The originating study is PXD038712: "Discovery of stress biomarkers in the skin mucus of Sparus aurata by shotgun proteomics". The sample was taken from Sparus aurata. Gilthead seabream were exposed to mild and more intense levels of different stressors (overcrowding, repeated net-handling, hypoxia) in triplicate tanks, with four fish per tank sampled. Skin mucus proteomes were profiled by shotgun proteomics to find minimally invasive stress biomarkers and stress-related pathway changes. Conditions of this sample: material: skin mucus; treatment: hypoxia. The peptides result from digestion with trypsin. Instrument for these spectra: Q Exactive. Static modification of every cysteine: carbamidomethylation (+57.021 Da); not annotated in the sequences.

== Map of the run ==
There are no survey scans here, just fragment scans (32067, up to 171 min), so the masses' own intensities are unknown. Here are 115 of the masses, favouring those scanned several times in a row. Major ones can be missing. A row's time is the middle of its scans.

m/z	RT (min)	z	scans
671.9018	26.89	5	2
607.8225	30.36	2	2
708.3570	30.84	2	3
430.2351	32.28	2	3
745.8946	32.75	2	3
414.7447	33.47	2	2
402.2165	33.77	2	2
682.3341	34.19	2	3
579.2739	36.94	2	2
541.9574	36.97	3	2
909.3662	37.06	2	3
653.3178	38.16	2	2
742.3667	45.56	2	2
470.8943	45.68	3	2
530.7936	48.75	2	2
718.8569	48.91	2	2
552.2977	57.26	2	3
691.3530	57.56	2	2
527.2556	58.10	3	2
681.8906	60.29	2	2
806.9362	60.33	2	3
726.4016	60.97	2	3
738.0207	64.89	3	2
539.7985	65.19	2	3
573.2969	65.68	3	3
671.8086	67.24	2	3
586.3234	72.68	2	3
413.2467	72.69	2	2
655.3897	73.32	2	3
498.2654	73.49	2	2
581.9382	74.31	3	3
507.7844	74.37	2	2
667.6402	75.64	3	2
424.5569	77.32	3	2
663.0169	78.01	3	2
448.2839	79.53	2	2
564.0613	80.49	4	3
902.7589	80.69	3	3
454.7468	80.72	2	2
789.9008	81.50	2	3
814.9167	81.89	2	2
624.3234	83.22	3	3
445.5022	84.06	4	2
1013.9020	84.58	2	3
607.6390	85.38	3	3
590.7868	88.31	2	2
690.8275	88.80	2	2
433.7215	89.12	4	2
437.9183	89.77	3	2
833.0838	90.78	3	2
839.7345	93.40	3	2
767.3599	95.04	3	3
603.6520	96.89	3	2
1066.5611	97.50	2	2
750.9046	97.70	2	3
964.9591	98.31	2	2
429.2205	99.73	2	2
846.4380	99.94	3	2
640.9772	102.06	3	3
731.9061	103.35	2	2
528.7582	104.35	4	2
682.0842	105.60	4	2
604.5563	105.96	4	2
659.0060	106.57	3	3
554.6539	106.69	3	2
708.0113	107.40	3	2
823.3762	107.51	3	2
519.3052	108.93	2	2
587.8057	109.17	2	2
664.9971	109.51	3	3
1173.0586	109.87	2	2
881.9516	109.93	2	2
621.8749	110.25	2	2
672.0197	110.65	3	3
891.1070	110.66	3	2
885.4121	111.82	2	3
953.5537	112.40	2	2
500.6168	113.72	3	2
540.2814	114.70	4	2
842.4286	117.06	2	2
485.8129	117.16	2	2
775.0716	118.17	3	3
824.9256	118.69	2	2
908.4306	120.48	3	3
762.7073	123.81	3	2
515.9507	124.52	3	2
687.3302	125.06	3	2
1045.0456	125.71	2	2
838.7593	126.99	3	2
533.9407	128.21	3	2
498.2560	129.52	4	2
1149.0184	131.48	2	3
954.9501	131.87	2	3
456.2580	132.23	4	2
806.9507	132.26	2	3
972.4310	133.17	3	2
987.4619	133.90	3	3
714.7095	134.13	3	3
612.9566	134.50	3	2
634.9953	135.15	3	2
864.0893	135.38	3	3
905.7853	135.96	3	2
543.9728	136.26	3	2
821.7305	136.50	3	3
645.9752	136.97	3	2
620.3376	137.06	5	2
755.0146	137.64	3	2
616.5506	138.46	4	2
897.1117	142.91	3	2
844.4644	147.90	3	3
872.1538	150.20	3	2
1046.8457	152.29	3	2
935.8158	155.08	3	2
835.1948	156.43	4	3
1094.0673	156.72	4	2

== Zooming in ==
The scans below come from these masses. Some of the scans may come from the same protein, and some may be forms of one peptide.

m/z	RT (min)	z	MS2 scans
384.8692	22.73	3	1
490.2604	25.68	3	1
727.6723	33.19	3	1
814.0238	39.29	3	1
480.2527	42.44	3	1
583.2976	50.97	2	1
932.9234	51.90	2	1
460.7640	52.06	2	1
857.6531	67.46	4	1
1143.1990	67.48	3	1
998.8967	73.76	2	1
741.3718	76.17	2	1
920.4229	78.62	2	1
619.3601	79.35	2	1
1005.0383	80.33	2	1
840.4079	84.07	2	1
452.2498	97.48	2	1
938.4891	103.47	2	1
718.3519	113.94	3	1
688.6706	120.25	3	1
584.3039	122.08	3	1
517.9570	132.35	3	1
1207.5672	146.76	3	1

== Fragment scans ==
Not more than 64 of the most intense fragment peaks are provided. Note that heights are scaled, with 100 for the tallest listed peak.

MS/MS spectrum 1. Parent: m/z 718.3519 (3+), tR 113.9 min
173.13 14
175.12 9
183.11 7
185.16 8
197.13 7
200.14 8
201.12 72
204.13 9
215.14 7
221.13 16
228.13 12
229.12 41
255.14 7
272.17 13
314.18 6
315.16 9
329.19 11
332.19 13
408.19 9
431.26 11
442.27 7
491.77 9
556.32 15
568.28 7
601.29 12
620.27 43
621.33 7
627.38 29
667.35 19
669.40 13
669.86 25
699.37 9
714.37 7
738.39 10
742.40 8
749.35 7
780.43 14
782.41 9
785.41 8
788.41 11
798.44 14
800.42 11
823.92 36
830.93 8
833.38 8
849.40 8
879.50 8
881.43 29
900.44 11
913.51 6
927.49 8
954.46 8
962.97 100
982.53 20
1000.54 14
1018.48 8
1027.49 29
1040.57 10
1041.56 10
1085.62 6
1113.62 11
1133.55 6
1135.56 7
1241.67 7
Explained peaks: 175.12 y1, 200.14 internal LN-28, 201.12 a2, 228.13 internal LN, 229.12 b2, 255.14 y2-17, 272.17 y2, 329.19 y3, 442.27 y4, 556.32 y5, 669.40 y6, 780.43 y7-18, 788.41 y13^2+, 798.44 y7, 823.92 y14^2+, 881.43 y15^2+, 927.49 y8, 954.46 y16-17^2+, 962.97 y16^2+, 1018.48 y17-18^2+, 1027.49 y17^2+, 1040.57 y9
Shortlist: {"VEYDAYRTDLEELNLGPR": "99%"}
Looks chimeric with: VTDRNITLSLVANPSHLEAVDPVVQGK (4+, m/z 718.89): 204.13 y2, 332.19 y3, 431.26 y4, 627.38 y6, 699.37 b6, 742.40 y7, 800.42 b7, 913.51 b8, 1000.54 b9, 1113.62 b10

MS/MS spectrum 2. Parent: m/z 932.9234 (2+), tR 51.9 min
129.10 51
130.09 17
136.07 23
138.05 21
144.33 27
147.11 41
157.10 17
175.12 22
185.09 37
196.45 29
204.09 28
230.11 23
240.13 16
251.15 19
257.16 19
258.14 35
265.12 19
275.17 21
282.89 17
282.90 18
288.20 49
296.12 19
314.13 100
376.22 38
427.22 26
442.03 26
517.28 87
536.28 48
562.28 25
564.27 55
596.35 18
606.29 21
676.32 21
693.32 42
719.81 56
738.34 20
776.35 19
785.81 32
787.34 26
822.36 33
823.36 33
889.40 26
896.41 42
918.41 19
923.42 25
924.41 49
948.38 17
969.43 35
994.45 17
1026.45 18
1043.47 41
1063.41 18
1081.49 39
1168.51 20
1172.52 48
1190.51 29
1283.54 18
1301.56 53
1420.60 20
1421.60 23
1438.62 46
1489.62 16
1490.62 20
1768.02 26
Explained peaks: 129.10 y1-18, 130.09 y1-17, 136.07 imm Y, 147.11 y1, 157.10 a2, 185.09 b2, 230.11 internal TQ, 251.15 internal LH, 257.16 y2-18, 258.14 y2-17, 275.17 y2, 296.12 b3-18, 314.13 b3, 376.22 y3, 427.22 b4, 536.28 a5, 562.28 y5, 564.27 b5, 676.32 y6, 693.32 b6, 719.81 y12^2+, 776.35 y13^2+, 822.36 b7, 823.36 b7 M+1, 889.40 y15^2+, 896.41 y8, 924.41 prec-17^2+, 969.43 b8, 1026.45 b9, 1043.47 y9, 1172.52 y10, 1283.54 y11-18, 1301.56 y11, 1420.60 y12-18, 1421.60 y12-17, 1438.62 y12, 1489.62 b13, 1490.62 b13 M+1
Shortlist: {"SPELHEEFGYNADTQK": "99%"}

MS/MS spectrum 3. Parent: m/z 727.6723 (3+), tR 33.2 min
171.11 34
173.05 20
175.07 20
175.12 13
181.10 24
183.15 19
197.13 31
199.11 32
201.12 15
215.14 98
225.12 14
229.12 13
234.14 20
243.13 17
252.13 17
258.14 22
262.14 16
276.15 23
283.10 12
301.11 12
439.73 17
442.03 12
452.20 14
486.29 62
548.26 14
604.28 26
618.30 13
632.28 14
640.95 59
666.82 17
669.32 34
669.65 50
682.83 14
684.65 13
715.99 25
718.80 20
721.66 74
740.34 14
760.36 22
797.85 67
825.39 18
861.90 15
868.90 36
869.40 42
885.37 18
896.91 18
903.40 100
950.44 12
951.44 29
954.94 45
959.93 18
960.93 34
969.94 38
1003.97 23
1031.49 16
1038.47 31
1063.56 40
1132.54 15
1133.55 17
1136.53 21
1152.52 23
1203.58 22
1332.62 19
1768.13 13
Explained peaks: 215.14 a2, 225.12 b2-18, 234.14 y2, 243.13 b2, 439.73 y7^2+, 618.30 y10^2+, 682.83 y11^2+, 684.65 y17^3+, 721.66 prec-18^3+, 740.34 y12^2+, 797.85 y13^2+, 861.90 y14^2+, 896.91 y15-17^2+, 960.93 y16-18^2+, 969.94 y16^2+, 1136.53 y9
Shortlist: {"EIESKDDEVEEIRQSCSK": "99%"}
Looks chimeric with: SSPTASMSVEATKPEESAQDK (3+, m/z 727.34): 175.07 b2, 262.14 y2, 548.26 y5, 903.40 y8, 1031.49 y9, 1132.54 y10, 1203.58 y11, 1332.62 y12

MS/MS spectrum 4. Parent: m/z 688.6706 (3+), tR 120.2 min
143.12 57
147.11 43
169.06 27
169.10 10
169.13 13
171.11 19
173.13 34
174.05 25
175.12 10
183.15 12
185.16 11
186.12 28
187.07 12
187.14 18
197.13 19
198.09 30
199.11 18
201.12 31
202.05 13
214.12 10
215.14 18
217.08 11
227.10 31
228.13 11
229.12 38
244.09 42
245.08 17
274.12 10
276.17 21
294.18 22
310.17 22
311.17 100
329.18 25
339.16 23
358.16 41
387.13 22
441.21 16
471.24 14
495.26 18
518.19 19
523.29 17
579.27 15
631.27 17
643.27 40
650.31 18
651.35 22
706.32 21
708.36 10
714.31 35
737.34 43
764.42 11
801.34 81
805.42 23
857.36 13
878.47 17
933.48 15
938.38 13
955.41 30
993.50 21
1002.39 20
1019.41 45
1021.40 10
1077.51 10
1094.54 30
Explained peaks: 147.11 y1, 201.12 a2, 229.12 b2, 310.17 y2, 358.16 b3, 387.13 internal CPE, 471.24 b4, 518.19 internal DEIC, 523.29 y4, 631.27 b5, 651.35 y5, 708.36 y12-18^2+, 764.42 y6, 857.36 b7, 878.47 y7, 993.50 y8, 1077.51 y9-17, 1094.54 y9
Shortlist: {"IDEICPEITDNLQNVYK": "99%"}

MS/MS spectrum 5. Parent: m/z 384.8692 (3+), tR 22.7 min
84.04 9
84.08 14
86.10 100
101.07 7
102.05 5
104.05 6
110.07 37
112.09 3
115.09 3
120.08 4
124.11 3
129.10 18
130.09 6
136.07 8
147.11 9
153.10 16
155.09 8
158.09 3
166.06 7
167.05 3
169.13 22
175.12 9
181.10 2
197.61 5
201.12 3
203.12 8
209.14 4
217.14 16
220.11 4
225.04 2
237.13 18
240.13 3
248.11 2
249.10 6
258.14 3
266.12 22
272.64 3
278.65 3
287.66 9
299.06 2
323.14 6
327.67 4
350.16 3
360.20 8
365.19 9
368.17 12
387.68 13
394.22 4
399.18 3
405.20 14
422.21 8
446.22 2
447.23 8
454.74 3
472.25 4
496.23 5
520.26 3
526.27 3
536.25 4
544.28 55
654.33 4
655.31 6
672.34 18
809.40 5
Explained peaks: 84.04 imm Q-17, 86.10 imm L/I, 101.07 imm Q, 104.05 imm M, 110.07 imm H, 112.09 imm R-17, 158.09 y1-17, 175.12 y1, 209.14 internal VH-28, 217.14 a2, 237.13 internal VH, 266.12 internal HQ, 272.64 y6^2+, 327.67 y7-18^2+, 360.20 y4, 365.19 internal VHQ, 368.17 internal MVH, 405.20 y8^2+, 446.22 y9-17^2+, 447.23 y5, 454.74 y9^2+, 496.23 internal MVHQ, 520.26 y10^2+, 526.27 y6-18, 544.28 y6, 654.33 y7-18, 655.31 y7-17, 672.34 y7, 809.40 y8
Shortlist: {"IMVHQPSGGAR": "99%"}

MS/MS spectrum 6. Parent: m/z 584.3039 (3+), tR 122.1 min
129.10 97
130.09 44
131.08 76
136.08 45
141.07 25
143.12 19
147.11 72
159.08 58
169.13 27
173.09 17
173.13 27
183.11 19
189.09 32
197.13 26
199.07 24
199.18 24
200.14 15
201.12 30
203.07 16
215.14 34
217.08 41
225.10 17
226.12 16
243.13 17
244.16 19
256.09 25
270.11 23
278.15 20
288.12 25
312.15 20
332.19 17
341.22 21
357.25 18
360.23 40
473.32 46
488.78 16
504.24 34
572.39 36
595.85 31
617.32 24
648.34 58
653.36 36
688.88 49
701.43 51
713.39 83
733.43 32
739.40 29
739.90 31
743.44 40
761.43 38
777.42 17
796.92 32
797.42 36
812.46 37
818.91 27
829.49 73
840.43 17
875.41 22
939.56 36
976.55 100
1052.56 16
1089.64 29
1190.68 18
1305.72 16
Explained peaks: 129.10 y1-18, 130.09 y1-17, 131.08 a2, 141.07 b2-18, 147.11 y1, 159.08 b2, 173.09 internal TA, 189.09 internal DT-28, 197.13 internal TL-18, 199.07 internal DT-18, 203.07 internal SD, 215.14 internal TL, 217.08 internal DT, 256.09 b3-18, 270.11 internal DTA-18, 288.12 internal DTA, 360.23 y3, 473.32 y4, 488.78 y8^2+, 504.24 internal FQEV, 572.39 y5, 595.85 y10^2+, 653.36 y11^2+, 688.88 y12^2+, 701.43 y6, 739.40 y13^2+, 739.90 y13^2+ M+1, 796.92 y14^2+, 797.42 y14^2+ M+1, 812.46 y7-17, 829.49 y7, 840.43 y15^2+, 976.55 y8, 1089.64 y9, 1190.68 y10, 1305.72 y11
Shortlist: {"ASDTADTLFQEVLGRK": "99%"}

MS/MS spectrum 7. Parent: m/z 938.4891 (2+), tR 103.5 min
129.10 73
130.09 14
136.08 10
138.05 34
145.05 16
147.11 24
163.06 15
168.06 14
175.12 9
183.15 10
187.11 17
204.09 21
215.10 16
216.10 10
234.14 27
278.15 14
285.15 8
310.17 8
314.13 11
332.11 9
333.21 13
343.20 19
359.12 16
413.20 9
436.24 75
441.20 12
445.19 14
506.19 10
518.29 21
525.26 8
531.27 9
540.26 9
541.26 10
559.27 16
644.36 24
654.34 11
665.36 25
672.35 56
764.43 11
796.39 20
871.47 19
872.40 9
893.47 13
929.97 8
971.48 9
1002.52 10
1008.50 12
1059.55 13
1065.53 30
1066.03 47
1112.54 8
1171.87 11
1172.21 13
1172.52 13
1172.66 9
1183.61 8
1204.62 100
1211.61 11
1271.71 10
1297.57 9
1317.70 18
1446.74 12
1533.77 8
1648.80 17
Explained peaks: 129.10 y1-18, 130.09 y1-17, 147.11 y1, 234.14 y2, 285.15 internal GQV, 332.11 internal DSE, 333.21 y3, 343.20 b3, 413.20 b4-17, 441.20 internal PVDE, 445.19 internal DSEL, 518.29 y5, 531.27 a5, 540.26 internal PVDEV, 541.26 b5-18, 559.27 b5, 644.36 a6, 654.34 b6-18, 665.36 y6, 672.35 b6, 764.43 y7, 893.47 y8, 929.97 prec-17^2+, 1008.50 y9, 1112.54 b10, 1183.61 a11, 1204.62 y11, 1211.61 b11, 1317.70 y12, 1446.74 y13, 1533.77 y14, 1648.80 y15
Shortlist: {"KVDSELPVDEVFGQVSK": "99%"}

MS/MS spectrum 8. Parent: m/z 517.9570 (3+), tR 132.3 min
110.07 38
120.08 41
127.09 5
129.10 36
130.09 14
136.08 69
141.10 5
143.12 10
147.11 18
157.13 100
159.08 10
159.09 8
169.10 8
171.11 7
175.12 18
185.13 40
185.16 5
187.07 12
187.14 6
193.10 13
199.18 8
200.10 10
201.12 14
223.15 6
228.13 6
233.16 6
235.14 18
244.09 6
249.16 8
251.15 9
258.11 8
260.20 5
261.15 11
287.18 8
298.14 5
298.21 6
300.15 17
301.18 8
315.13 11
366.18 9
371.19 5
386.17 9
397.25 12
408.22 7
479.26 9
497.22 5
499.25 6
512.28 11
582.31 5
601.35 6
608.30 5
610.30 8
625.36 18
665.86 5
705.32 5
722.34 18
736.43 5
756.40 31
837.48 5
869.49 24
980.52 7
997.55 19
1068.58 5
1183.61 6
Explained peaks: 110.07 imm H, 129.10 y1-18, 130.09 y1-17, 147.11 y1, 157.13 a2, 159.08 internal AD-28, 185.13 b2, 187.07 internal AD, 200.10 internal AQ, 223.15 internal HI-28, 251.15 internal HI, 258.11 internal ADA, 260.20 y2, 298.21 b3, 300.15 internal LAD, 315.13 internal DAQ, 366.18 internal LDH, 371.19 internal LADA, 386.17 internal ADAQ, 397.25 y3, 479.26 internal LDHI, 497.22 internal MLDH, 512.28 y4, 625.36 y5, 756.40 y6, 869.49 y7, 980.52 y8-17, 997.55 y8, 1068.58 y9, 1183.61 y10
Shortlist: {"ALLADAQIMLDHIK": "99%"}

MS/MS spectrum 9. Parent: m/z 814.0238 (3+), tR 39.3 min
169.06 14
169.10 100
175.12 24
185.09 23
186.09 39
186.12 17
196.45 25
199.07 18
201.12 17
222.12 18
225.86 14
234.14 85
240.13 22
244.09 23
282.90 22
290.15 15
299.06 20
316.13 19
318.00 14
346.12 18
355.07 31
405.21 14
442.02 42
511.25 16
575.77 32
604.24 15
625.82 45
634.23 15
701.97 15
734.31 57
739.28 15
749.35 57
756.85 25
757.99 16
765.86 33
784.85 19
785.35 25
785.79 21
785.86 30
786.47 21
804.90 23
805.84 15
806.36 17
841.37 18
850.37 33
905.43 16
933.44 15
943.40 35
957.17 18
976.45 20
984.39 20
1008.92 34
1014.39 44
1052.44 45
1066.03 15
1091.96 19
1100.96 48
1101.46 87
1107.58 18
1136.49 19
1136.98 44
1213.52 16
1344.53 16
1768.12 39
Explained peaks: 169.10 b2, 222.12 b3-18, 234.14 y2, 240.13 b3, 316.13 internal PSM, 575.77 y11^2+, 734.31 y21^3+, 757.99 y22^3+, 784.85 y15^2+, 785.35 y15^2+ M+1, 785.86 y15^2+ M+2, 841.37 y16-18^2+, 850.37 y16^2+, 905.43 y8, 943.40 y18^2+, 1008.92 y19^2+, 1052.44 y20^2+, 1091.96 y21-18^2+, 1100.96 y21^2+, 1101.46 y21^2+ M+1, 1136.49 y22^2+, 1136.98 y22^2+ M+1
Shortlist: {"APAPSMGEMTTTDASSRPSSEDSK": "90%"}

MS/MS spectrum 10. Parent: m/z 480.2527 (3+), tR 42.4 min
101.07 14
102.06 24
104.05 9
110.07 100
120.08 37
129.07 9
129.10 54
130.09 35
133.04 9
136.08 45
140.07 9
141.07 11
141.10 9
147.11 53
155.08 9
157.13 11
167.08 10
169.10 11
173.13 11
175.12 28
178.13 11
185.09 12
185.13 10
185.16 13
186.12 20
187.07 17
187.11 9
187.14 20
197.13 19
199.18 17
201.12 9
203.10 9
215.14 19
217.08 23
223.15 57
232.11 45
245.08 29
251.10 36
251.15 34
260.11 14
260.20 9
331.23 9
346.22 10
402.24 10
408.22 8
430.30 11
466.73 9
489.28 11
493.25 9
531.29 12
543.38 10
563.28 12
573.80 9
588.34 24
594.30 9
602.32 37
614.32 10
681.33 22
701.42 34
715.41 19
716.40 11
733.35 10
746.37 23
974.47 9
Explained peaks: 110.07 imm H, 120.08 imm F, 129.10 y1-18, 130.09 y1-17, 147.11 y1, 223.15 a2, 251.15 b2, 346.22 b3-18, 408.22 y3, 466.73 b9^2+, 489.28 y4-18, 974.47 y9
Shortlist: {"HIITTGGDHVNFK": "90%"}

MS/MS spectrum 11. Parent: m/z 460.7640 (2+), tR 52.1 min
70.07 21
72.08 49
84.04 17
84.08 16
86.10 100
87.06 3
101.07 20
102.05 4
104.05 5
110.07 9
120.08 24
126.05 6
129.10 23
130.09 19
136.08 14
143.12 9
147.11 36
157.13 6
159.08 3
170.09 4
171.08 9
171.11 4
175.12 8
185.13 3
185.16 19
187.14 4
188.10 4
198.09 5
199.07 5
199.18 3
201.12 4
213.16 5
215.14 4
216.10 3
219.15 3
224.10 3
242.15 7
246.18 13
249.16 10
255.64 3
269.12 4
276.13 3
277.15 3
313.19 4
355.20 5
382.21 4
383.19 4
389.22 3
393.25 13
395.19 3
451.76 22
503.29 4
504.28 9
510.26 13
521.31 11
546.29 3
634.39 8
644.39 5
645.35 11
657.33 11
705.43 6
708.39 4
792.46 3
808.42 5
Explained peaks: 72.08 imm V, 84.04 imm Q-17, 84.08 imm K-17, 86.10 imm L/I, 101.07 a1, 120.08 imm F, 129.10 y1-18, 130.09 y1-17, 147.11 y1, 157.13 internal AL-28, 159.08 internal SA, 185.13 internal AL, 188.10 a2, 198.09 b2-18, 199.07 b2-17, 216.10 b2, 242.15 internal LQ, 246.18 y2, 269.12 b3-18, 276.13 internal QF, 313.19 internal ALQ, 382.21 b4-18, 383.19 b4-17, 389.22 internal LQF, 393.25 y3, 451.76 prec-18^2+, 503.29 y4-18, 504.28 y4-17, 510.26 b5-18, 521.31 y4, 634.39 y5, 657.33 b6-18, 705.43 y6, 792.46 y7
Shortlist: {"QSALQFVK": "99%"}

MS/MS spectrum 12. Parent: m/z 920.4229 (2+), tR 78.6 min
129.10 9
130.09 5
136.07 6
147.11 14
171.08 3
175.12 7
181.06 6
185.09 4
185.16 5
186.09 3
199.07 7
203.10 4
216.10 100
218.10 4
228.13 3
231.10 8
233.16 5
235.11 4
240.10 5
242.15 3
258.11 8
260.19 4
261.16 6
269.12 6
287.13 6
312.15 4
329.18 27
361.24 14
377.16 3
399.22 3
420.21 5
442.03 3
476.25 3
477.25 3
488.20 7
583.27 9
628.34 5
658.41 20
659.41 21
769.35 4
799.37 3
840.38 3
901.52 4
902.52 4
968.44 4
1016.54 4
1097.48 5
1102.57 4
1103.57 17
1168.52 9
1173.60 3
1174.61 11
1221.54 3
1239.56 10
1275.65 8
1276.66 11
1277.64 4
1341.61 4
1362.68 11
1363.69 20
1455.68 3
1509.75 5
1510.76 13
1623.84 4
Explained peaks: 129.10 y1-18, 130.09 y1-17, 136.07 imm Y, 147.11 y1, 203.10 a2, 231.10 b2, 420.21 y4, 488.20 b4, 583.27 y5, 769.35 y6, 840.38 y7, 968.44 y8, 1097.48 y9, 1168.52 y10, 1221.54 y11-18, 1239.56 y11
Shortlist: {"TEEQIAAEQAWYGSEK": "99%"}
Looks chimeric with: SQIFSTASDNQPTVTIK (2+, m/z 918.97): 216.10 b2, 260.19 y2, 329.18 b3, 361.24 y3, 476.25 b4, 658.41 y6, 1102.57 y10, 1173.60 y11

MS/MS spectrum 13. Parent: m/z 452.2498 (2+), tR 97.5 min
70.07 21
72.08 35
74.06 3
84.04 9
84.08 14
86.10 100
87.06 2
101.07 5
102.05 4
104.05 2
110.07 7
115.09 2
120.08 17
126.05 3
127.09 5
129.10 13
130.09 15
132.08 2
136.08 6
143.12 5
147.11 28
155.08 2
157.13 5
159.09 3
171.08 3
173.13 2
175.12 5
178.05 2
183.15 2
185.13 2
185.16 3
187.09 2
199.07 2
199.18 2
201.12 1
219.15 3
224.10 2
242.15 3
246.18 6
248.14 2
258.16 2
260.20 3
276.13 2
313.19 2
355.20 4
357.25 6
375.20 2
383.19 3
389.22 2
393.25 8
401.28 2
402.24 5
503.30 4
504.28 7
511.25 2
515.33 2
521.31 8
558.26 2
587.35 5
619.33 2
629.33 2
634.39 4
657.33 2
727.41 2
Relative to scan 11, this peptide measures about 17.03 Da lighter. The peaks in common include that scan's y1, y2, y3, y4 and y5. Shifted by that mass: that scan's b2 to 199.07.
Explained peaks: 72.08 imm V, 84.04 a1, 84.08 imm K-17, 86.10 imm L/I, 101.07 imm Q, 120.08 imm F, 129.10 y1-18, 130.09 y1-17, 147.11 y1, 157.13 internal AL-28, 171.08 a2, 185.13 internal AL, 199.07 b2, 242.15 internal LQ, 246.18 y2, 248.14 internal QF-28, 276.13 internal QF, 313.19 internal ALQ, 355.20 a4, 375.20 internal QFV, 383.19 b4, 389.22 internal LQF, 393.25 y3, 503.30 y4-18, 504.28 y4-17, 511.25 b5, 521.31 y4, 634.39 y5
Shortlist: {"(pyro)-QSALQFVK": "99%"}

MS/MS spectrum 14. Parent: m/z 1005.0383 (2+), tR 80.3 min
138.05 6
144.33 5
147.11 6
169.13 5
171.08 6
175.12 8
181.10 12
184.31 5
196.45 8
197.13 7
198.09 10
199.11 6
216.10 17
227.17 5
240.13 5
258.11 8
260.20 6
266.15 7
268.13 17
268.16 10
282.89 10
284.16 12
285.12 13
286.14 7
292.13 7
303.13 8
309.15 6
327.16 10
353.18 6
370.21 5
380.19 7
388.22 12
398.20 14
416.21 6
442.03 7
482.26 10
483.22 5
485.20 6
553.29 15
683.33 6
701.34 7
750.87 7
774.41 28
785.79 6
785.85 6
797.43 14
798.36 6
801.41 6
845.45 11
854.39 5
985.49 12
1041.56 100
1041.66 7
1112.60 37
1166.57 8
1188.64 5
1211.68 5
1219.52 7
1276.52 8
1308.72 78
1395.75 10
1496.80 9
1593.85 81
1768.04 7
Explained peaks: 169.13 internal PV-28, 175.12 y1, 181.10 internal PT-18, 197.13 internal PV, 198.09 b3-18, 199.11 internal PT, 216.10 b3, 266.15 internal SPV-18, 268.13 internal PTS-18, 268.16 internal PVA, 284.16 internal SPV, 285.12 b4-18, 286.14 internal PTS, 303.13 b4, 388.22 a5, 398.20 b5-18, 416.21 b5, 482.26 internal PTSPV, 553.29 internal PTSPVA, 683.33 b8-18, 701.34 b8, 774.41 y8, 797.43 y17^2+, 845.45 y9, 1041.56 y11, 1112.60 y12, 1211.68 y13, 1308.72 y14, 1395.75 y15, 1496.80 y16, 1593.85 y17
Shortlist: {"GSASLPTSPVAPVAPSSAVASR": "99%"}

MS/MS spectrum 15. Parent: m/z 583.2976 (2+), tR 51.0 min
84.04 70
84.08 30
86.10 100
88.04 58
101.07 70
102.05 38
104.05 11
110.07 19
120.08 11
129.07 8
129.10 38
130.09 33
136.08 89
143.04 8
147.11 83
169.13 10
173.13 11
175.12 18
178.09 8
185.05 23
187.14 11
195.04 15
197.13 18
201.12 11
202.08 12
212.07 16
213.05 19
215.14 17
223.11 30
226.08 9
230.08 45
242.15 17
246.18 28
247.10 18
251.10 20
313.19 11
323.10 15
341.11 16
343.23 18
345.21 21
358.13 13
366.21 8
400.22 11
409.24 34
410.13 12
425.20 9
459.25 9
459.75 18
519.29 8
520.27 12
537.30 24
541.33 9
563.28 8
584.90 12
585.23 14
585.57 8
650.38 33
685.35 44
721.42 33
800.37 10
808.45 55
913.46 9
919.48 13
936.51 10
Explained peaks: 84.04 imm Q-17, 84.08 imm K-17, 86.10 imm L/I, 88.04 a1, 101.07 imm Q, 129.10 y1-18, 130.09 y1-17, 136.08 imm Y, 147.11 y1, 202.08 a2, 212.07 b2-18, 213.05 b2-17, 230.08 b2, 242.15 internal LQ, 246.18 y2, 313.19 internal ALQ, 341.11 b3-17, 358.13 b3, 400.22 internal QSAL, 409.24 y3, 459.75 y8-18^2+, 519.29 y4-18, 520.27 y4-17, 537.30 y4, 650.38 y5, 721.42 y6, 808.45 y7, 919.48 y8-17, 936.51 y8
Shortlist: {"DNQSALQYVK": "99%"}

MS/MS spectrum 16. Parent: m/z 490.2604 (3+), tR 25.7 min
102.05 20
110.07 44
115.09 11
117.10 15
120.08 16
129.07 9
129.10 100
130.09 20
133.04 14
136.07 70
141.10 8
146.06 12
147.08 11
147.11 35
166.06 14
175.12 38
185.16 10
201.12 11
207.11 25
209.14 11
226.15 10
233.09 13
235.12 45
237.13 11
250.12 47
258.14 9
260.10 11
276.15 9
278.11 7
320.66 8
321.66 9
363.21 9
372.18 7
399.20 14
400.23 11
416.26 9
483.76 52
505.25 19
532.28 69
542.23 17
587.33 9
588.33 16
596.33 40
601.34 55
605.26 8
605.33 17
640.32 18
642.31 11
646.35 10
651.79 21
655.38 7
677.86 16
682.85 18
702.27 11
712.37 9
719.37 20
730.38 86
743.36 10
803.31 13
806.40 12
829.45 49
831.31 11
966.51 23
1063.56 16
Explained peaks: 102.05 imm E, 110.07 imm H, 136.07 imm Y, 175.12 y1, 209.14 internal HV-28, 226.15 internal KP, 235.12 internal PH, 237.13 internal HV, 250.12 a2, 260.10 b2-18, 278.11 b2, 320.66 b5^2+, 363.21 internal KPH, 416.26 y3, 483.76 y8^2+, 532.28 y9^2+, 587.33 y10-18^2+, 596.33 y10^2+, 601.34 y5, 640.32 b5, 677.86 y11^2+, 712.37 y6-18, 730.38 y6, 829.45 y7, 966.51 y8, 1063.56 y9
Shortlist: {"NYKPHVEGQQIR": "99%"}

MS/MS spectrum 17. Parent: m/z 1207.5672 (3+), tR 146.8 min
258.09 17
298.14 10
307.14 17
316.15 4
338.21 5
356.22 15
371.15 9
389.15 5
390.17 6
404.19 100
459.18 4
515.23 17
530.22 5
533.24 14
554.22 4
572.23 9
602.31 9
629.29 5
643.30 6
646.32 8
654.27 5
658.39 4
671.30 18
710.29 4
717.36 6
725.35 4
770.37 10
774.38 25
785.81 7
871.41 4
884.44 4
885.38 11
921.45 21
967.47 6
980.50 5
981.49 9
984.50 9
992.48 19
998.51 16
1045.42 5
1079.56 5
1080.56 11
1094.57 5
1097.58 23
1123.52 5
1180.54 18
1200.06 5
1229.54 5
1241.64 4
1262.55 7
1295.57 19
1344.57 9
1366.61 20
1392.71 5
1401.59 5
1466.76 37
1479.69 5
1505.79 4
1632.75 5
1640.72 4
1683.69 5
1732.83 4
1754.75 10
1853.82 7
Explained peaks: 258.09 internal PC, 307.14 y2, 338.21 b3-18, 356.22 b3, 371.15 internal PSGE, 389.15 internal DCL, 404.19 y3, 459.18 internal NSQE, 515.23 y4-18, 533.24 y4, 572.23 internal PSGESN, 646.32 y5, 717.36 y6, 774.38 y7, 921.45 y8, 980.50 b9-18, 981.49 b9-17, 992.48 y9, 998.51 b9, 1079.56 b10-18, 1080.56 b10-17, 1097.58 b10, 1123.52 y10, 1180.54 y11, 1262.55 y24^2+, 1295.57 y12, 1366.61 y13, 1479.69 y14, 1754.75 y16, 1853.82 y17
Shortlist: {"ELLIANSQEVPSGESNVVDCLADGMAFGALEPCK": "99%"}

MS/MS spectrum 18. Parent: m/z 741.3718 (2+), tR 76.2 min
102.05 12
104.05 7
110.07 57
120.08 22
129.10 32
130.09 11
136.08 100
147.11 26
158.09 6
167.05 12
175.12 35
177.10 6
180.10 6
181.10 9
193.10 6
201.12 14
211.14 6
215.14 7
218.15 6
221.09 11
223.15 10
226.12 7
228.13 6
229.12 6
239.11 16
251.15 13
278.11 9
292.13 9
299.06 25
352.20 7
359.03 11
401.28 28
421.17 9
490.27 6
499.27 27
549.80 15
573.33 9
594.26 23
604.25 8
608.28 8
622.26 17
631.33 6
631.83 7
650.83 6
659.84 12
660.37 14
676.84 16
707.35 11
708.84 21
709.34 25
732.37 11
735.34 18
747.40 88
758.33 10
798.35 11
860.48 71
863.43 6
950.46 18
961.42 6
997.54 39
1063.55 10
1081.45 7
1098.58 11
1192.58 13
Explained peaks: 110.07 imm H, 136.08 imm Y, 158.09 y1-17, 175.12 y1, 193.10 a2, 201.12 internal LS, 221.09 b2, 223.15 internal HL-28, 229.12 internal DL, 239.11 internal TH, 251.15 internal HL, 352.20 internal THL, 401.28 y3, 490.27 y9-18^2+, 499.27 y9^2+, 549.80 y10^2+, 573.33 y5, 594.26 a5, 604.25 b5-18, 622.26 b5, 631.33 y11^2+, 631.83 y11^2+ M+1, 650.83 y12-18^2+, 659.84 y12^2+, 660.37 y6, 707.35 a6, 732.37 prec-18^2+, 735.34 b6, 747.40 y7, 860.48 y8, 997.54 y9, 1081.45 b10, 1098.58 y10
Shortlist: {"YGYTHLSSGDLLR": "99%"}

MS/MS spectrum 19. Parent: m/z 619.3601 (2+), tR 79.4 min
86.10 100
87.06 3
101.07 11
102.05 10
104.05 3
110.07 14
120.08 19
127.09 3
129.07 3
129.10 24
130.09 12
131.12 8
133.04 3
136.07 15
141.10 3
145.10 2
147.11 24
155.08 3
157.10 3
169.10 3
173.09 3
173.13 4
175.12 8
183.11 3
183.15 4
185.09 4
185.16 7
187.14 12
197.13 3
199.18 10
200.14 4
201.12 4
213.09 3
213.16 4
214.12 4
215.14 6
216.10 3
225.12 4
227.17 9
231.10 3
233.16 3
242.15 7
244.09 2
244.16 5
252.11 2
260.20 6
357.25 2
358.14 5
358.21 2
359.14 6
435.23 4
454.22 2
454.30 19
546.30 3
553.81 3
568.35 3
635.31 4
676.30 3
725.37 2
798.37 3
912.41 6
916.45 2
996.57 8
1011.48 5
Explained peaks: 86.10 imm L/I, 87.06 imm N, 101.07 imm Q, 129.10 y1-18, 130.09 y1-17, 147.11 y1, 225.12 b2-17, 242.15 b2, 260.20 y2, 357.25 y3, 454.30 y4, 553.81 y10-18^2+, 996.57 y9
Shortlist: {"IQTDVNLPPLK": "99%"}

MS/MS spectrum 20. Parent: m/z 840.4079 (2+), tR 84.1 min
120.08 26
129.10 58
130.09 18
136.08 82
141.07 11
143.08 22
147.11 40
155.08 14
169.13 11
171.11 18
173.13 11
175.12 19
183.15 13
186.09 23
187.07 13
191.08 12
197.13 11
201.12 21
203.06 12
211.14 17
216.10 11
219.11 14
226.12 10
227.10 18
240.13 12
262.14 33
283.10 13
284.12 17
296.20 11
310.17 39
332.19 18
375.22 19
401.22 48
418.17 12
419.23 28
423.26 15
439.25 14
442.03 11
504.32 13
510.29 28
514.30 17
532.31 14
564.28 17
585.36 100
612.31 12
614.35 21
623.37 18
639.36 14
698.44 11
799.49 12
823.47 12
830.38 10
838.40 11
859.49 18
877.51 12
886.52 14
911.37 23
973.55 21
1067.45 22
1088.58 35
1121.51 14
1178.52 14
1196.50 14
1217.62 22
Explained peaks: 129.10 y1-18, 130.09 y1-17, 136.08 imm Y, 147.11 y1, 186.09 b2, 262.14 y2, 283.10 b4-17, 375.22 y3, 439.25 internal PLID, 585.36 y5, 698.44 y6, 799.49 y7, 886.52 y8, 973.55 y9, 1088.58 y10, 1217.62 y11
Shortlist: {"ANGGYEDSSTLPLIDK": "99%"}

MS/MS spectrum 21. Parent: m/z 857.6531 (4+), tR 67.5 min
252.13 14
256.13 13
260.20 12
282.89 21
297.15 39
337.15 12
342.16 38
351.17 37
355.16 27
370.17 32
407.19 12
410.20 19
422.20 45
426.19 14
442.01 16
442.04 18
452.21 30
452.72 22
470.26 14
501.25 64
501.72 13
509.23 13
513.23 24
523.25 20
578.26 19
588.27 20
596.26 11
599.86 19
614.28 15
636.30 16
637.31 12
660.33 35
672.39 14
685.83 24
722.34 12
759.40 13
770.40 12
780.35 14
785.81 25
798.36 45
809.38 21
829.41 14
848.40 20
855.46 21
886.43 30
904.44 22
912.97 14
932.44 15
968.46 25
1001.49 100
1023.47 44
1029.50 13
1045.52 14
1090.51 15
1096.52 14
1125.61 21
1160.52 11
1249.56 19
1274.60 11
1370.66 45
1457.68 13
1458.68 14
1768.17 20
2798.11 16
Explained peaks: 256.13 internal ASP, 297.15 internal PQA, 337.15 internal QPE-18, 342.16 y3, 351.17 b4-18, 355.16 internal QPE, 370.17 internal PGTN, 410.20 internal PSPQ, 422.20 b5-18, 426.19 internal EPQA, 452.21 internal PQPE, 452.72 y8^2+, 470.26 y4, 501.25 y9^2+, 509.23 b6-18, 513.23 internal PEQAS, 523.25 internal PEPQA, 596.26 b7-18, 614.28 b7, 636.30 internal PSPQPE, 637.31 y12^2+, 660.33 internal PPSSYK, 685.83 y13^2+, 780.35 b9-18, 798.36 b9, 886.43 y8-18, 904.44 y8, 968.46 y19-18^2+, 1001.49 y9, 1023.47 b11, 1249.56 b13, 1370.66 y13, 1457.68 y14, 1458.68 y14 M+1
Shortlist: {"EPAAASSPSPQPEPQAPEQASPGTNPPSSYKPEP": "90%"}

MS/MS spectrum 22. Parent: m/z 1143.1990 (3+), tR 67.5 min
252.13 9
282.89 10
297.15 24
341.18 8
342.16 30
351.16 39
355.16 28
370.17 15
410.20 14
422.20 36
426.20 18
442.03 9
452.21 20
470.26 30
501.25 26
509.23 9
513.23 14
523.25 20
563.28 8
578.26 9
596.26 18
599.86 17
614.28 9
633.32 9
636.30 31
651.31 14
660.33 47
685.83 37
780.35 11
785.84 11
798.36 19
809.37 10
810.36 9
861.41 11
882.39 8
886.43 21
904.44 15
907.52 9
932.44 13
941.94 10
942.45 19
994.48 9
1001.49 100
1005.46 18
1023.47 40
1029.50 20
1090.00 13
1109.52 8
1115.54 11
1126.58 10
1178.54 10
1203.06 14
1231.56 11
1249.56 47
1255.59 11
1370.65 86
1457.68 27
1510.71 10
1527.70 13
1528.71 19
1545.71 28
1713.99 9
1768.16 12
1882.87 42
Same neutral mass as scan 21, at another charge and at about the same time. The peaks in common include scan 21's y3, y4, y8, y9, y9^2+, y13, y13^2+ and y14.
Explained peaks: 297.15 internal PQA, 342.16 y3, 351.16 b4-18, 355.16 internal QPE, 370.17 internal PGTN, 410.20 internal PSPQ, 422.20 b5-18, 426.20 internal EPQA, 452.21 internal PQPE, 470.26 y4, 501.25 y9^2+, 509.23 b6-18, 513.23 internal PEQAS, 523.25 internal PEPQA, 563.28 internal PSSYK, 596.26 b7-18, 614.28 b7, 633.32 y5, 636.30 internal PSPQPE, 651.31 internal PQAPEQ, 660.33 internal PPSSYK, 685.83 y13^2+, 780.35 b9-18, 798.36 b9, 886.43 y8-18, 904.44 y8, 941.94 y18^2+, 942.45 y18^2+ M+1, 1001.49 y9, 1005.46 b11-18, 1023.47 b11, 1090.00 y21^2+, 1115.54 y10, 1203.06 y23^2+, 1231.56 b13-18, 1249.56 b13, 1255.59 y12-18, 1370.65 y13, 1457.68 y14, 1510.71 y15-18, 1527.70 b16-18, 1528.71 y15, 1545.71 b16, 1882.87 y18
Shortlist: {"EPAAASSPSPQPEPQAPEQASPGTNPPSSYKPEP": "90%"}

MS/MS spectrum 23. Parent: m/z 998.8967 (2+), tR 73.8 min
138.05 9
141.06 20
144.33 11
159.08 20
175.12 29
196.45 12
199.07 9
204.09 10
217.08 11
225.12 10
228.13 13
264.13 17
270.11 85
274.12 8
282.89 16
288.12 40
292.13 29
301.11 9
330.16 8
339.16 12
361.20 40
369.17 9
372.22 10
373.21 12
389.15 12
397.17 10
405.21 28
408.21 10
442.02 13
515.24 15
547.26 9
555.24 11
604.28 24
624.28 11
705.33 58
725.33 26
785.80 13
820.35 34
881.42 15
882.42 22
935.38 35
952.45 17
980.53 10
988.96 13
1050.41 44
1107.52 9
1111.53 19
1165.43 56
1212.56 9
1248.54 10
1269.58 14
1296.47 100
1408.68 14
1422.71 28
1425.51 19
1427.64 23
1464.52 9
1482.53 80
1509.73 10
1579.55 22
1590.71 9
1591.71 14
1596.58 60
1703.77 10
Explained peaks: 141.06 b2-18, 159.08 b2, 175.12 y1, 199.07 internal SE-18, 217.08 internal SE, 228.13 internal LN, 270.11 b3-18, 288.12 b3, 301.11 internal NGE, 330.16 internal SEL, 361.20 y2, 515.24 b5, 547.26 y4, 555.24 b6-17, 604.28 y5, 705.33 y6, 820.35 y7, 935.38 y8, 1050.41 y9, 1165.43 y10, 1296.47 y11, 1425.51 y12, 1464.52 y13-18, 1482.53 y13, 1579.55 y14-17, 1596.58 y14
Shortlist: {"ASELNGEMDDDDTGGEWR": "99%"}
Looks chimeric with: QYLYGTGCVAGVTTDSSSK (2+, m/z 997.46): 292.13 b2, 405.21 b3, 408.21 y4, 624.28 y6, 725.33 y7, 881.42 y9, 952.45 y10, 1269.58 b12

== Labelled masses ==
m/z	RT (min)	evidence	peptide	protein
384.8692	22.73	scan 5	IMVHQPSGGAR	CLPP
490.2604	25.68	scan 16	NYKPHVEGQQIR	a variant or close relative of Interferon-induced protein 44-like (A0A671TXC7)
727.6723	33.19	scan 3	EIESKDDEVEEIRQSCSK	MYO18A
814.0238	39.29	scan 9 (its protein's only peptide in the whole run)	APAPSMGEMTTTDASSRPSSEDSK	CABIN1 (rests on one peptide)
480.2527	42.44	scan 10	HIITTGGDHVNFK	Interferon-induced protein 44-like (A0A671TXC7)
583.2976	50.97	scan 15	DNQSALQYVK	a variant or close relative of Interferon-induced protein 44-like (A0A671TXC7)
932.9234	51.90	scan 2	SPELHEEFGYNADTQK	ARFIP1
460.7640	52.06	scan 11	QSALQFVK	Interferon-induced protein 44-like (A0A671TXC7)
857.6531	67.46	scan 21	EPAAASSPSPQPEPQAPEQASPGTNPPSSYKPEP	CLPP
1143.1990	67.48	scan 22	EPAAASSPSPQPEPQAPEQASPGTNPPSSYKPEP	CLPP
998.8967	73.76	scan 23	ASELNGEMDDDDTGGEWR	MYO18A
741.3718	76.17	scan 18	YGYTHLSSGDLLR	AK1
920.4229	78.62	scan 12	TEEQIAAEQAWYGSEK	MYO18A
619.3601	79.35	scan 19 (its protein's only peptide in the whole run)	IQTDVNLPPLK	RBM45 (rests on one peptide)
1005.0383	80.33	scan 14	GSASLPTSPVAPVAPSSAVASR	ARFIP1
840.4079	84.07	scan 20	ANGGYEDSSTLPLIDK	CTNND1
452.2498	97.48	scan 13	(pyro)-QSALQFVK	Interferon-induced protein 44-like (A0A671TXC7)
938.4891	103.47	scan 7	KVDSELPVDEVFGQVSK	AK1
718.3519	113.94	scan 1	VEYDAYRTDLEELNLGPR	ARFIP1
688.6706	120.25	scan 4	IDEICPEITDNLQNVYK	Interferon-induced protein 44-like (A0A671TXC7)
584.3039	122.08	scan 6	ASDTADTLFQEVLGRK	EXOC2
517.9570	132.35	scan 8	ALLADAQIMLDHIK	MYO18A
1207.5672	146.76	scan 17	ELLIANSQEVPSGESNVVDCLADGMAFGALEPCK	PARP1

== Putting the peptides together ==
- Scans 1, 2 and 14: 3 peptides of ADP-ribosylation factor interacting protein 1 (arfaptin 1) (ARFIP1, A0A671XL73). These scans cover residues 200-221, 341-356 and 399-416 of its 507 residues.
- Scans 3, 8, 12 and 23: 4 peptides of Myosin XVIIIA (MYO18A, A0A671WV74). These scans cover residues 343-358, 1306-1323, 1541-1558 and 1615-1628 of its 2446 residues.
- Scans 4, 10, 11, 13, 15 and 16: 5 peptides of Interferon-induced protein 44-like (LOC115574114, A0A671TXC7) or of its close relatives.
- Scans 5, 21 and 22: 2 peptides of ATP-dependent Clp protease proteolytic subunit (CLPP, A0A671TYB9). These scans cover residues 147-157 and 234-267 of its 267 residues.
- Scans 7 and 18: 2 peptides of Adenylate kinase isoenzyme 1 (AK1, A0A671VBF9). These scans cover residues 48-60 and 188-204 of its 210 residues.